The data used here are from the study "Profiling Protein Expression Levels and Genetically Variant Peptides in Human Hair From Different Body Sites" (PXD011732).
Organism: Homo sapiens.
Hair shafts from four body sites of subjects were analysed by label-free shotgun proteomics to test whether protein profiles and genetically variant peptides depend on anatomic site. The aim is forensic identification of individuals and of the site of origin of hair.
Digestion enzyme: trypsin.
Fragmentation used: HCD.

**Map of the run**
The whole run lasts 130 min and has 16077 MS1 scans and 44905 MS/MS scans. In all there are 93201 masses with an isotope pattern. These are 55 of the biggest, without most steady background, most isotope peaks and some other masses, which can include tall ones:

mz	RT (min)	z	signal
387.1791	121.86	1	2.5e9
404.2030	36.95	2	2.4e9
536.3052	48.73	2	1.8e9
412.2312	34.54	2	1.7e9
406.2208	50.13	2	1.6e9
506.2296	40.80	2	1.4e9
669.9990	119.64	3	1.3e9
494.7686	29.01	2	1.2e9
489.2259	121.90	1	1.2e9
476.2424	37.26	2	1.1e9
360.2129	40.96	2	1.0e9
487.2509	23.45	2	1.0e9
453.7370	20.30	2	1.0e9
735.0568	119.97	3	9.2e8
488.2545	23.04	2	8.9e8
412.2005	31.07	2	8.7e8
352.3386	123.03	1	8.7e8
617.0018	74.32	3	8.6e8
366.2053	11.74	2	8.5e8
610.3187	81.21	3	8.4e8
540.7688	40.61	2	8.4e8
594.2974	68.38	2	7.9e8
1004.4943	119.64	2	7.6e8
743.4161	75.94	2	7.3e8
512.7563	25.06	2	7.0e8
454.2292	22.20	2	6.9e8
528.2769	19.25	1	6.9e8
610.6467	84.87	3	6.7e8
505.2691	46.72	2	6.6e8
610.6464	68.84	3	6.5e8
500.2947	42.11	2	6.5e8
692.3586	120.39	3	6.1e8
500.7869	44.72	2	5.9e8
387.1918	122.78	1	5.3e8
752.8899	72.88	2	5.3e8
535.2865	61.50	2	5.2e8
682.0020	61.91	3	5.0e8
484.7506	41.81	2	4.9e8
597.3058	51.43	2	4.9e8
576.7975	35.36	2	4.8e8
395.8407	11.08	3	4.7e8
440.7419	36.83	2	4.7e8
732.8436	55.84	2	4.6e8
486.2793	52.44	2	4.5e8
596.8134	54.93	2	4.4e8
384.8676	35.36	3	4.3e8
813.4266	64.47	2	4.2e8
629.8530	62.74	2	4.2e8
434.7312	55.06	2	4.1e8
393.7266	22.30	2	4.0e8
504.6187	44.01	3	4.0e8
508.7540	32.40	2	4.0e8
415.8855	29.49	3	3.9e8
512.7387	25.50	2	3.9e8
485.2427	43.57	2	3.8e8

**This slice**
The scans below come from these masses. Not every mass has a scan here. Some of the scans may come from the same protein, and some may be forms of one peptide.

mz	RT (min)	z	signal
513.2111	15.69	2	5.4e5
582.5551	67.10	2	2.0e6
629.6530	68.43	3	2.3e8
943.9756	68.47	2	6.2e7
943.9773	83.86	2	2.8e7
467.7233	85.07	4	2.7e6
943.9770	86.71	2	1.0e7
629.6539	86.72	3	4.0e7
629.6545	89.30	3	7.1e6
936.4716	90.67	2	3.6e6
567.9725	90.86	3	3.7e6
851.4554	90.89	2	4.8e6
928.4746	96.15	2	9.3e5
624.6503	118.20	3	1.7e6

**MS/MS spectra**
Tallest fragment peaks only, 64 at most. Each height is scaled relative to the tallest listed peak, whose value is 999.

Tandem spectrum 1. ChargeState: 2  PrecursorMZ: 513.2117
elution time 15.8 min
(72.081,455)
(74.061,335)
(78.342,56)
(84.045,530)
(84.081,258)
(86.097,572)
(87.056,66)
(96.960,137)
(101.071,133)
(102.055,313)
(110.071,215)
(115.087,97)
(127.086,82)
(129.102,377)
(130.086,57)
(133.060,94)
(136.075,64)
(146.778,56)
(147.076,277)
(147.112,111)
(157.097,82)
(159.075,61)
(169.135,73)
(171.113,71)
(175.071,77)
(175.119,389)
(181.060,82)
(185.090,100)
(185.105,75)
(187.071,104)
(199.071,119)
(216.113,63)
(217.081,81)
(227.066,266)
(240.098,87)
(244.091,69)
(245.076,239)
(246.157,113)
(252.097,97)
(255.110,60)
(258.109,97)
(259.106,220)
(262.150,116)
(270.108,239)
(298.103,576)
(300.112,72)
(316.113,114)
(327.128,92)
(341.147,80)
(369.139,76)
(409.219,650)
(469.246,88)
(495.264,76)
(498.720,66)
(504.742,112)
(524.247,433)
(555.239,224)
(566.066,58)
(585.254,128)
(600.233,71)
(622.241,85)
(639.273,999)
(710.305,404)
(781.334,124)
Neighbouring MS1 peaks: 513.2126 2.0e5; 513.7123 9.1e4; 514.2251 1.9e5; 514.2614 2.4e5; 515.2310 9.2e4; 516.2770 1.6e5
Ranking:
1) EDAAN(+0.98)N(+0.98)YAR (99%)
Protein: Tubulin alpha-1B chain (TUBA1B, P68363) (or a close relative)
What each peak is:
  84.05 imm E-H2O
  102.06 a1
  136.08 imm Y
  159.08 internal DA-CO
  175.12 y1
  187.07 internal DA
  217.08 a2
  227.07 b2-H2O
  245.08 b2
  246.16 y2
  258.11 internal DAA
  298.10 b3-H2O
  316.11 b3
  369.14 b4-H2O
  409.22 y3
  524.25 y4
  622.24 y5-NH3
  639.27 y5
  710.31 y6
  781.33 y7

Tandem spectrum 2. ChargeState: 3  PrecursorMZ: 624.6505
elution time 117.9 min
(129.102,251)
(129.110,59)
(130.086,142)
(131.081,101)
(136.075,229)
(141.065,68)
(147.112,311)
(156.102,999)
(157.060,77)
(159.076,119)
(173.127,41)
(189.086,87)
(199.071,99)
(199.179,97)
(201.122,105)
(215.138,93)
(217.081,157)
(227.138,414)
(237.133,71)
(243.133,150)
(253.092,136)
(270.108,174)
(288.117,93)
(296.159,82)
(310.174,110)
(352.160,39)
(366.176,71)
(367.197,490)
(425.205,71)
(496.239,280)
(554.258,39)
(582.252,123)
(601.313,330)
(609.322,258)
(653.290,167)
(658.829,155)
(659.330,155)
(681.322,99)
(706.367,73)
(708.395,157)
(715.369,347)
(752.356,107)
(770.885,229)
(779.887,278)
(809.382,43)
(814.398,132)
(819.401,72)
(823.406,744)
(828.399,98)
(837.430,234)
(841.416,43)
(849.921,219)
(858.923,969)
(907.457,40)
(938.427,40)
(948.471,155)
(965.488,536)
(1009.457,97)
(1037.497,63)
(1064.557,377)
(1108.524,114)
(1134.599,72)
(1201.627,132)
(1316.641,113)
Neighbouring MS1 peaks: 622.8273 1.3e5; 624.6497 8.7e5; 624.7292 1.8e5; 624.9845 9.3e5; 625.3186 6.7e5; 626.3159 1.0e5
Ranking:
1) (+42.01)-LASELDHVQEVLEGYK (85%)
What each peak is:
  129.10 y1-H2O
  130.09 y1-NH3
  131.08 internal AS-CO
  136.08 imm Y
  141.07 internal AS-H2O
  147.11 y1
  156.10 b1
  159.08 internal AS
  189.09 internal SE-CO
  199.07 internal SE-H2O
  215.14 internal EL-CO
  217.08 internal SE
  227.14 b2
  237.13 internal HV
  243.13 internal EL
  253.09 internal DH
  270.11 internal ASE-H2O
  288.12 internal ASE
  296.16 b3-H2O
  310.17 y2
  352.16 internal DHV
  366.18 internal LDH
  367.20 y3
  425.21 b4-H2O
  496.24 y4
  601.31 y10++
  609.32 y5
  658.83 y11++
  659.33 y11++ 13C
  706.37 y12-H2O++
  708.40 y6
  715.37 y12++
  770.89 y13-H2O++
  779.89 y13++
  814.40 y14-H2O++
  823.41 y14++
  837.43 y7
  849.92 y15-H2O++
  858.92 y15++
  907.46 b8
  948.47 y8-NH3
  965.49 y8
  1064.56 y9
  1201.63 y10
  1316.64 y11

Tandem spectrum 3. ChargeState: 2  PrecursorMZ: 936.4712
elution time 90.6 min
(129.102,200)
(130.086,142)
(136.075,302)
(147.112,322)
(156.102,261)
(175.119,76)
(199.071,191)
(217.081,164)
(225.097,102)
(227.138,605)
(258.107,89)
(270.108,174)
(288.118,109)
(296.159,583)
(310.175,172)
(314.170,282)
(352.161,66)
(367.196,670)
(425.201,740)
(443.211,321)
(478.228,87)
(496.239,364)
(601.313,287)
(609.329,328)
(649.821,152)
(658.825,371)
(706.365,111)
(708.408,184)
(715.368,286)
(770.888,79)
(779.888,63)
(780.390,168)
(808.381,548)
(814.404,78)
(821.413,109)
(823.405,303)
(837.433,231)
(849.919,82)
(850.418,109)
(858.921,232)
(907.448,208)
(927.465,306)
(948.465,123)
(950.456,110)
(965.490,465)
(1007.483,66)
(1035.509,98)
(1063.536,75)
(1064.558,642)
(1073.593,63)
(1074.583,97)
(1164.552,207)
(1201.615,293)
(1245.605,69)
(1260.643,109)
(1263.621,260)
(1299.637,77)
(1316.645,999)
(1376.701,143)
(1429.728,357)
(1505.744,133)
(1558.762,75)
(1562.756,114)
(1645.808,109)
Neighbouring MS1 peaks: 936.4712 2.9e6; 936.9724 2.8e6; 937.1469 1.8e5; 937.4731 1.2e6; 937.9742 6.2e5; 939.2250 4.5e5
Same neutral mass as scan 2, in a different charge state, but 27 min earlier. The peaks in common include scan 2's y10, y10++, y11, y11++, y12++, y13++, y14++ and y15++.
Ranking:
1) (+42.01)-LASELDHVQEVLEGYK (80%)
What each peak is:
  129.10 y1-H2O
  130.09 y1-NH3
  136.08 imm Y
  147.11 y1
  156.10 b1
  199.07 internal SE-H2O
  217.08 internal SE
  227.14 b2
  258.11 internal QE
  270.11 internal ASE-H2O
  288.12 internal ASE
  296.16 b3-H2O
  310.18 y2
  314.17 b3
  352.16 internal DHV
  367.20 y3
  425.20 b4-H2O
  443.21 b4
  478.23 y4-H2O
  496.24 y4
  601.31 y10++
  649.82 y11-H2O++
  658.83 y11++
  706.37 y12-H2O++
  715.37 y12++
  770.89 y13-H2O++
  779.89 y13++
  780.39 a7
  808.38 b7
  814.40 y14-H2O++
  823.41 y14++
  837.43 y7
  849.92 y15-H2O++
  850.42 y15-NH3++
  858.92 y15++
  907.45 b8
  927.47 precursor-H2O++
  948.47 y8-NH3
  965.49 y8
  1035.51 b9
  1064.56 y9
  1164.55 b10
  1201.62 y10
  1245.61 b11-H2O
  1263.62 b11
  1316.65 y11
  1376.70 b12
  1429.73 y12
  1505.74 b13
  1558.76 y13
  1562.76 b14
  1645.81 y14

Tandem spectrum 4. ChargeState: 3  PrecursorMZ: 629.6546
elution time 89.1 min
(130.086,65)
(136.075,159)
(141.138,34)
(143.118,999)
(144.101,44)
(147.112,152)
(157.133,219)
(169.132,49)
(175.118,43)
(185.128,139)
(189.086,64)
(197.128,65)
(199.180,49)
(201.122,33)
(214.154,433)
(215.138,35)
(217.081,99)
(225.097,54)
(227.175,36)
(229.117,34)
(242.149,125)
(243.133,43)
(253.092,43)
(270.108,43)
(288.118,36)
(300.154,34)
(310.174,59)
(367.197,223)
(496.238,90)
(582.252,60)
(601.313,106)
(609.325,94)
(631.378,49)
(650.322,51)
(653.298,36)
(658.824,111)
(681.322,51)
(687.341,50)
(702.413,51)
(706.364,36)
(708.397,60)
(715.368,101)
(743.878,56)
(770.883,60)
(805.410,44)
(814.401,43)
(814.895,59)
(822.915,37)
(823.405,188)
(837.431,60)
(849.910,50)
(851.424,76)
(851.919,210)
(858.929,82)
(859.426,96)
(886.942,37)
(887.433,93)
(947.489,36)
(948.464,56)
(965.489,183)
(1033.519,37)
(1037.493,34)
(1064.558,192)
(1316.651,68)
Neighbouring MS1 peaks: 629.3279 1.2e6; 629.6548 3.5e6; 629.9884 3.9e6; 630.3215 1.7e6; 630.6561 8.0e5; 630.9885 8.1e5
Relative to scan 2, the neutral mass is about 15.01 Da heavier. Recurring here: scan 2's y6, y7, y8, y9, y10++, y11, y11++ and y12++.
Ranking:
1) LASE(+57.02)LDHVQEVLEGYK (50%)
2) LASELD(+57.02)HVQEVLEGYK (5%)
Same sequence; the site is what is uncertain.
What each peak is for the leading candidate:
  130.09 y1-NH3
  136.08 imm Y
  147.11 y1
  157.13 a2
  185.13 b2
  201.12 internal LD-CO
  215.14 internal LE-CO
  225.10 internal DH-CO
  229.12 internal LD
  243.13 internal LE
  253.09 internal DH
  300.15 internal E(+57.02)L
  310.17 y2
  367.20 y3
  496.24 y4
  601.31 y10++
  609.33 y5
  650.32 y11-NH3++
  658.82 y11++
  706.36 y12-H2O++
  708.40 y6
  715.37 y12++
  837.43 y7
  851.92 y14++
  887.43 y15++
  947.49 y8-H2O
  948.46 y8-NH3
  965.49 y8
  1064.56 y9
  1316.65 y11

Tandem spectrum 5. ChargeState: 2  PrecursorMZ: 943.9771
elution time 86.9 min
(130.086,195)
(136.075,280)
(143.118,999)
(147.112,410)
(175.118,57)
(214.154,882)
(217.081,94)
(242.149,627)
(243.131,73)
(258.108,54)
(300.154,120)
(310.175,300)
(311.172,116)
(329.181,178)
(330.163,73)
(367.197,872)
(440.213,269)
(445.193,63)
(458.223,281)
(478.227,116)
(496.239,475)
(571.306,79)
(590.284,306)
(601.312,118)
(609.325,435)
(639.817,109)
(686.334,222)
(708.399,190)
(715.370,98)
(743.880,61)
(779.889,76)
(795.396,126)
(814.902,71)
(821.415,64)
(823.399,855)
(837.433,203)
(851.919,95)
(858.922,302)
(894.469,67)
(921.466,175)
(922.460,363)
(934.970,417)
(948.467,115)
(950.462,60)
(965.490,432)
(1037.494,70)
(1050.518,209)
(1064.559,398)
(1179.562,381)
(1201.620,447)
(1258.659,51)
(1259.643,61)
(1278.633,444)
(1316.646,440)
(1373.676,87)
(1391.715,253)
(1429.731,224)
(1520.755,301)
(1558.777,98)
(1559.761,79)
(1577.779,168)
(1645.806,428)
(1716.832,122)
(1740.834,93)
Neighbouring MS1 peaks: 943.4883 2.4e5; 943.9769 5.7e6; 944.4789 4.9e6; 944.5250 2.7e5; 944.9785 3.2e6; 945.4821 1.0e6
Compared with scan 2, the neutral mass is about 15.01 Da heavier. The peaks in common include scan 2's y8, y9, y10, y10++, y11, y12++, y13++ and y15++. Shifted by that mass: scan 2's b2 to 242.15, b8 to 922.46.
Ranking:
1) (+57.02)-LASELDHVQEVLEGYK (75%)
What each peak is:
  130.09 y1-NH3
  136.08 imm Y
  143.12 a1
  147.11 y1
  214.15 a2
  217.08 internal SE
  242.15 b2
  243.13 internal EL
  258.11 internal QE
  300.15 internal LEG
  310.18 y2
  311.17 b3-H2O
  329.18 b3
  330.16 internal SEL
  367.20 y3
  440.21 b4-H2O
  445.19 internal SELD
  458.22 b4
  478.23 y4-H2O
  496.24 y4
  571.31 b5
  590.28 b10++
  601.31 y10++
  609.33 y5
  639.82 b11++
  686.33 b6
  715.37 y12++
  779.89 y13++
  795.40 a7
  823.40 b7
  837.43 y7
  858.92 y15++
  894.47 a8
  922.46 b8
  934.97 precursor-H2O++
  948.47 y8-NH3
  965.49 y8
  1050.52 b9
  1064.56 y9
  1179.56 b10
  1201.62 y10
  1278.63 b11
  1316.65 y11
  1391.72 b12
  1429.73 y12
  1520.76 b13
  1558.78 y13
  1559.76 b14-H2O
  1577.78 b14
  1645.81 y14
  1716.83 y15
  1740.83 b15

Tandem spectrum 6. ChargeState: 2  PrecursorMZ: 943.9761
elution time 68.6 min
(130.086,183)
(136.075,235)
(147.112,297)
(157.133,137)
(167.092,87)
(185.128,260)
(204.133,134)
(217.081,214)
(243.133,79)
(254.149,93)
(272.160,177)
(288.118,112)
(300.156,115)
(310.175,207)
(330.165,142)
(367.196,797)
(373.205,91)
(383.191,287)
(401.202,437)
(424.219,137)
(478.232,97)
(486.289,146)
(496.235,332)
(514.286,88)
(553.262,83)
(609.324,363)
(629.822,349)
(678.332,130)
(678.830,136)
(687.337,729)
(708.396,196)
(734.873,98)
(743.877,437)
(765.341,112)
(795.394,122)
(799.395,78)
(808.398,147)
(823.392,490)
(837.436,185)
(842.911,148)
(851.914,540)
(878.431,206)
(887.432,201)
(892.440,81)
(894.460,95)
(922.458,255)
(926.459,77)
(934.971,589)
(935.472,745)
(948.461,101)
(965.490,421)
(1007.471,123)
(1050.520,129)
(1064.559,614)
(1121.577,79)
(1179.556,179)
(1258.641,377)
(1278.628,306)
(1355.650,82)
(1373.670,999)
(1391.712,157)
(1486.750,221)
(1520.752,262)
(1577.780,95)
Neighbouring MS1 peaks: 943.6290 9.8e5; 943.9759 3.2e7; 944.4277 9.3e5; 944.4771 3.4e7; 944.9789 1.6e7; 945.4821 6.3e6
Relative to scan 2, the neutral mass is about 15.01 Da heavier. The peaks in common include that scan's y2, y3, y4, y5, y6, y7, y8 and y9. Moved by the same mass: scan 2's b8 to 922.46.
Ranking:
1) LASELDH(+57.02)VQEVLEGYK (90%)
What each peak is:
  130.09 y1-NH3
  136.08 imm Y
  147.11 y1
  157.13 a2
  185.13 b2
  217.08 internal SE
  243.13 internal EL
  254.15 b3-H2O
  272.16 b3
  288.12 internal ASE
  300.16 internal LEG
  310.18 y2
  330.17 internal SEL
  367.20 y3
  373.21 a4
  383.19 b4-H2O
  401.20 b4
  478.23 y4-H2O
  486.29 a5
  496.24 y4
  514.29 b5
  609.32 y5
  629.82 y10++
  678.33 y11-H2O++
  678.83 y11-H2O++ 13C
  687.34 y11++
  708.40 y6
  734.87 y12-H2O++
  743.88 y12++
  795.39 a7
  799.40 y13-H2O++
  808.40 y13++
  823.39 b7
  837.44 y7
  842.91 y14-H2O++
  851.91 y14++
  878.43 y15-H2O++
  887.43 y15++
  894.46 a8
  922.46 b8
  934.97 precursor-H2O++
  935.47 precursor-H2O++ 13C
  948.46 y8-NH3
  965.49 y8
  1050.52 b9
  1064.56 y9
  1179.56 b10
  1258.64 y10
  1278.63 b11
  1355.65 y11-H2O
  1373.67 y11
  1391.71 b12
  1486.75 y12
  1520.75 b13
  1577.78 b14

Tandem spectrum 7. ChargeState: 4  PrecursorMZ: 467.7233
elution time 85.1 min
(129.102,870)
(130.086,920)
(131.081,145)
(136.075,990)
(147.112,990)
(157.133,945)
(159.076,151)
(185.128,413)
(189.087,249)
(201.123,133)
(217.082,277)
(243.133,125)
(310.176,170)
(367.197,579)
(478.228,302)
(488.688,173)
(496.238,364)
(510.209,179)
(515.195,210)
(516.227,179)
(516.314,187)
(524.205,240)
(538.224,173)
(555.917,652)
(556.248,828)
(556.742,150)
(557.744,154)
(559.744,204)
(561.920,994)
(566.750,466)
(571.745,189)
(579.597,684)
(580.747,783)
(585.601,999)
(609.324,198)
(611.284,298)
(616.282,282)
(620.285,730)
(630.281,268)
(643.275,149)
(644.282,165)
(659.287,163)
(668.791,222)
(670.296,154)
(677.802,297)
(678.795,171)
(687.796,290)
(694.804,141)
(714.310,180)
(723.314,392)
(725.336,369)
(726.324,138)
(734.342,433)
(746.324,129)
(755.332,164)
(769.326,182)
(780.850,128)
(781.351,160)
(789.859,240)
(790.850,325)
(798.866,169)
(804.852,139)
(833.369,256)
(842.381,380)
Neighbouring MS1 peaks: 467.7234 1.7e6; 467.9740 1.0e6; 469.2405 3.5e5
Against scan 6, the neutral mass is about 19.07 Da lighter. The peaks in common include that scan's b2, y1, y2, y3, y4 and y5. Shifted by that mass, divided by the ion's charge: that scan's y10++ to 620.29, y11++ to 677.80, y12++ to 734.34, y13++ to 798.87, y14++ to 842.38.
Ranking:
1) LASELDHVQEVLEGYK plus a calcium ion in place of two protons (+37.947 Da), site not determined (90%)
What each peak is:
  129.10 y1-H2O
  130.09 y1-NH3
  131.08 internal AS-CO
  136.08 imm Y
  147.11 y1
  157.13 a2
  159.08 internal AS
  185.13 b2
  189.09 internal SE-CO
  217.08 internal SE
  243.13 internal EL
  310.18 y2
  367.20 y3
  478.23 y4-H2O
  496.24 y4
  561.92 y14+++
  571.75 b10-H2O++
  580.75 b10++
  585.60 y15+++
  609.32 y5
  611.28 y10-H2O++
  620.29 y10++
  630.28 b11++
  668.79 y11-H2O++
  677.80 y11++
  725.34 y12-H2O++
  734.34 y12++
  789.86 y13-H2O++
  798.87 y13++
  833.37 y14-H2O++
  842.38 y14++

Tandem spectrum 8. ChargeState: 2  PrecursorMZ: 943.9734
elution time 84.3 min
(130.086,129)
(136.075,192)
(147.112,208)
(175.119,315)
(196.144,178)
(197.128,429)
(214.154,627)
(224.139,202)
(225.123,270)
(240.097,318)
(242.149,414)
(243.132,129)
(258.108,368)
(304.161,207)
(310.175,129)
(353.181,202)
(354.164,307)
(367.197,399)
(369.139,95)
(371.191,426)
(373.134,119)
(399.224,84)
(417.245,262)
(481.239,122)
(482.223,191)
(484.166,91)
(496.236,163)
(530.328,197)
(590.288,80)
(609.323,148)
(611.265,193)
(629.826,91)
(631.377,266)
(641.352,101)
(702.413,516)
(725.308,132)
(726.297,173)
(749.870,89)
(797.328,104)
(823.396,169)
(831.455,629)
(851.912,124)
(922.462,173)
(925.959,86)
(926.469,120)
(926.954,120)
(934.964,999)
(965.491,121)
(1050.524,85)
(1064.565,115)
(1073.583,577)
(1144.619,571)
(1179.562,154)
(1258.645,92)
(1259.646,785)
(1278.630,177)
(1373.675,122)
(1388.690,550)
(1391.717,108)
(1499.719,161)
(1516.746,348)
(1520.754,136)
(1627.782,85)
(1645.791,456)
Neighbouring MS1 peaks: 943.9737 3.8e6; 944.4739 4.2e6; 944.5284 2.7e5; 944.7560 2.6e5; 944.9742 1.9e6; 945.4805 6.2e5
Same precursor as scan 6, but 16 min later. The peaks in common include that scan's y4, y5, y8, y9, y10, y10++, y11 and y14++.
Ranking:
1) LASELDH(+57.02)VQEVLEGYK (90%)
What each peak is:
  130.09 y1-NH3
  136.08 imm Y
  147.11 y1
  310.18 y2
  367.20 y3
  399.22 internal VLEG
  496.24 y4
  590.29 b10++
  609.32 y5
  629.83 y10++
  823.40 b7
  851.91 y14++
  922.46 b8
  934.96 precursor-H2O++
  965.49 y8
  1050.52 b9
  1064.57 y9
  1179.56 b10
  1258.65 y10
  1278.63 b11
  1373.68 y11
  1391.72 b12
  1520.75 b13
Looks chimeric with: QLEQENAELEATLLER, 2+, precursor 943.48. Ions: y1 175.12, b2 242.15, y2 304.16, b3 371.19, y3 417.25, y4 530.33, y5 631.38, y6 702.41, y7 831.46, y9 1073.58, y10 1144.62

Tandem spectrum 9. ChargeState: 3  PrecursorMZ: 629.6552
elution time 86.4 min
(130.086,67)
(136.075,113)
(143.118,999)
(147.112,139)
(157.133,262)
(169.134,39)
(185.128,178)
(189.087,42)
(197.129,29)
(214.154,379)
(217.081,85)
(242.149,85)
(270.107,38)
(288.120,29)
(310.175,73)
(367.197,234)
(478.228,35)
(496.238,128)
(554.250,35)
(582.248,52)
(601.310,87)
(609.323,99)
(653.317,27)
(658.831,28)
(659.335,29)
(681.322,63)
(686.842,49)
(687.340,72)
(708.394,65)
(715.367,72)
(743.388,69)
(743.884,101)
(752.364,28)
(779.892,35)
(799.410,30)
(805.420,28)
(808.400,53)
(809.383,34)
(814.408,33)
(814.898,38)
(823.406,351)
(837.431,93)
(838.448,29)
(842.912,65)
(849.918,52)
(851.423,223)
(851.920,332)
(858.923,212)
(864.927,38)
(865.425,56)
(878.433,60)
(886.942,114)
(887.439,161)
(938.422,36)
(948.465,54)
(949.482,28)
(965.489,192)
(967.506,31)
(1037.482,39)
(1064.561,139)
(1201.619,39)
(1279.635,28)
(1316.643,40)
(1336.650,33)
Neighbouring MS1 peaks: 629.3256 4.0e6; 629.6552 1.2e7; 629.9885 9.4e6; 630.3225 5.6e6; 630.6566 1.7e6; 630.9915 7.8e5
Same neutral mass as scan 6, at another charge, but 18 min later. A modification may sit on another residue here, which would move the fragments between the two sites. The peaks in common include scan 6's y5, y6, y7, y8, y9, y13++, y14++ and y15++.
Ranking:
1) LASE(+57.02)LDHVQEVLEGYK (50%)
2) (+57.02)-LASELDHVQEVLEGYK (15%)
Same sequence; the site is what is uncertain.
What each peak is for the leading candidate:
  130.09 y1-NH3
  136.08 imm Y
  147.11 y1
  157.13 a2
  185.13 b2
  310.18 y2
  367.20 y3
  478.23 y4-H2O
  496.24 y4
  601.31 y10++
  609.32 y5
  658.83 y11++
  659.34 y11++ 13C
  708.39 y6
  715.37 y12++
  752.36 b13-NH3++
  808.40 y13++
  837.43 y7
  842.91 y14-H2O++
  851.92 y14++
  878.43 y15-H2O++
  887.44 y15++
  948.47 y8-NH3
  965.49 y8
  1064.56 y9
  1201.62 y10
  1316.64 y11

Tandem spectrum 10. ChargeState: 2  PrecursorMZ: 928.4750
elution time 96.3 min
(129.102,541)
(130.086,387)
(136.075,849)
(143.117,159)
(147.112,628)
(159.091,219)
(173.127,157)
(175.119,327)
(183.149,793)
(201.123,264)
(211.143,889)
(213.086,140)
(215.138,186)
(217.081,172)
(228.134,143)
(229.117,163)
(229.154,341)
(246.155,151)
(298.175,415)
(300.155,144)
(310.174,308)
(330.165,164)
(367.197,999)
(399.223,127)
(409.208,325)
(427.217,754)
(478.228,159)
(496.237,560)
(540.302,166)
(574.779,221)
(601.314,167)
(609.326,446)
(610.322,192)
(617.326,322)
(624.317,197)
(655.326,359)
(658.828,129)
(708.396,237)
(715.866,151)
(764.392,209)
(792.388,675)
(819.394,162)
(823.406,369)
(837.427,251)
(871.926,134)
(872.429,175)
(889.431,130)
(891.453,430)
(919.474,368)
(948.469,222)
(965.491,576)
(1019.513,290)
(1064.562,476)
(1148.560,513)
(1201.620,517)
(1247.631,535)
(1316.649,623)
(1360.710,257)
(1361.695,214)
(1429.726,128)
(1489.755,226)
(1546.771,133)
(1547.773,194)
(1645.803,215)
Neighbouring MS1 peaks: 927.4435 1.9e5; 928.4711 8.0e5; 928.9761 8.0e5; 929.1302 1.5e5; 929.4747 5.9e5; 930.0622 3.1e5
Compared with scan 8, this peptide measures about 31.00 Da lighter. Recurring here: that scan's y1, y2, y3, y4, y5, y8 and y9. Moved by the same mass, divided by the ion's charge: that scan's b7 to 792.39, b8 to 891.45, b9 to 1019.51, b10 to 1148.56, b10++ to 574.78.
Ranking:
1) (+26.02)-LASELDHVQEVLEGYK (55%)
What each peak is:
  129.10 y1-H2O
  130.09 y1-NH3
  136.08 imm Y
  147.11 y1
  183.15 a2
  201.12 internal LD-CO
  211.14 b2
  217.08 internal SE
  228.13 internal VQ
  229.12 internal LD
  298.18 b3
  300.16 internal LEG
  310.17 y2
  330.17 internal SEL
  367.20 y3
  399.22 a4
  409.21 b4-H2O
  427.22 b4
  478.23 y4-H2O
  496.24 y4
  540.30 b5
  574.78 b10++
  601.31 y10++
  609.33 y5
  624.32 b11++
  655.33 b6
  658.83 y11++
  708.40 y6
  764.39 a7
  792.39 b7
  823.41 y14++
  837.43 y7
  891.45 b8
  919.47 precursor-H2O++
  948.47 y8-NH3
  965.49 y8
  1019.51 b9
  1064.56 y9
  1148.56 b10
  1201.62 y10
  1247.63 b11
  1316.65 y11
  1360.71 b12
  1429.73 y12
  1489.76 b13
  1546.77 b14
  1547.77 b14 13C
  1645.80 y14

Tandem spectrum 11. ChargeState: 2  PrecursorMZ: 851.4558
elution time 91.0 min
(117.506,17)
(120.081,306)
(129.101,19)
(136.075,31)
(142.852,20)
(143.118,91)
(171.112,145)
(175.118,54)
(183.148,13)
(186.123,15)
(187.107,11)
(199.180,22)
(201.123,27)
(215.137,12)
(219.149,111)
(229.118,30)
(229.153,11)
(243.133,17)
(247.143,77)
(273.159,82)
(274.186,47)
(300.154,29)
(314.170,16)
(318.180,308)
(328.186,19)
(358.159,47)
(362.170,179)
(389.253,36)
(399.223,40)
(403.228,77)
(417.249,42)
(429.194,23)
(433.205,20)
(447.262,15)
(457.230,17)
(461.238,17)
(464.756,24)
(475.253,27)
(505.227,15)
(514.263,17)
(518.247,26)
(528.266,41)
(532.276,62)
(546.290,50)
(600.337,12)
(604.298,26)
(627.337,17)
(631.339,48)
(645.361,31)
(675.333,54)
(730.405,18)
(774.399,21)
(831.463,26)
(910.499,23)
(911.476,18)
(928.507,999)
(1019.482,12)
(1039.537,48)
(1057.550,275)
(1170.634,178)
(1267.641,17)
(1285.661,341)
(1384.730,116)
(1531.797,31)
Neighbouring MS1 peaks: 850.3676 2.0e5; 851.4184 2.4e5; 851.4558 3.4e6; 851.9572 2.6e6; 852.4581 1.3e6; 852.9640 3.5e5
Ranking:
1) AVFVDLEPTVIDEVR (99%)
Protein: Tubulin alpha-1B chain (TUBA1B, P68363) (or a close relative)
What each peak is:
  120.08 imm F
  143.12 a2
  171.11 b2
  175.12 y1
  201.12 internal TV
  215.14 internal LE-CO
  219.15 internal VF-CO
  229.12 internal DL
  243.13 internal LE
  247.14 internal VF
  274.19 y2
  318.18 b3
  328.19 internal VDL
  358.16 internal DLE
  362.17 internal FVD
  389.25 a4
  403.23 y3
  417.25 b4
  457.23 internal VDLE
  461.24 internal VFVD
  464.76 y8++
  475.25 internal FVDL
  514.26 b5-H2O
  532.28 b5
  631.34 y5
  645.36 b6
  730.41 y6
  774.40 b7
  910.50 y8-H2O
  911.48 y8-NH3
  928.51 y8
  1039.54 y9-H2O
  1057.55 y9
  1170.63 y10
  1267.64 y11-H2O
  1285.66 y11
  1384.73 y12
  1531.80 y13

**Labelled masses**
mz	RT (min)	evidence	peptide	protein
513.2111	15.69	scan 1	EDAAN(+0.98)N(+0.98)YAR	TUBA1B (or a close relative)
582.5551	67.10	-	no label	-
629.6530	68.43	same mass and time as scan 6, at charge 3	LASELDH(+57.02)VQEVLEGYK	-
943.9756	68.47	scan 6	LASELDH(+57.02)VQEVLEGYK	-
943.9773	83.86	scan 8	LASELDH(+57.02)VQEVLEGYK	-
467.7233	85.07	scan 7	LASELDHVQEVLEGYK, carrying a calcium ion in place of two protons (+37.947 Da) at an undetermined site	-
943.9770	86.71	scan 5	(+57.02)-LASELDHVQEVLEGYK (uncertain)	-
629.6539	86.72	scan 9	LASE(+57.02)LDHVQEVLEGYK (uncertain)	-
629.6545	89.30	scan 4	LASE(+57.02)LDHVQEVLEGYK (uncertain)	-
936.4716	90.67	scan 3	(+42.01)-LASELDHVQEVLEGYK (uncertain)	-
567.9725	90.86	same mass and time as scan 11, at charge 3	AVFVDLEPTVIDEVR	TUBA1B (or a close relative)
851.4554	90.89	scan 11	AVFVDLEPTVIDEVR	TUBA1B (or a close relative)
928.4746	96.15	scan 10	(+26.02)-LASELDHVQEVLEGYK (uncertain)	-
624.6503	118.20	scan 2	(+42.01)-LASELDHVQEVLEGYK	-

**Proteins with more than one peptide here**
- Scans 1 and 11: 2 peptides of Tubulin alpha-1B chain (TUBA1B, P68363). These scans cover residues 65-79 and 97-105 of its 451 residues. Each could also come from a close relative.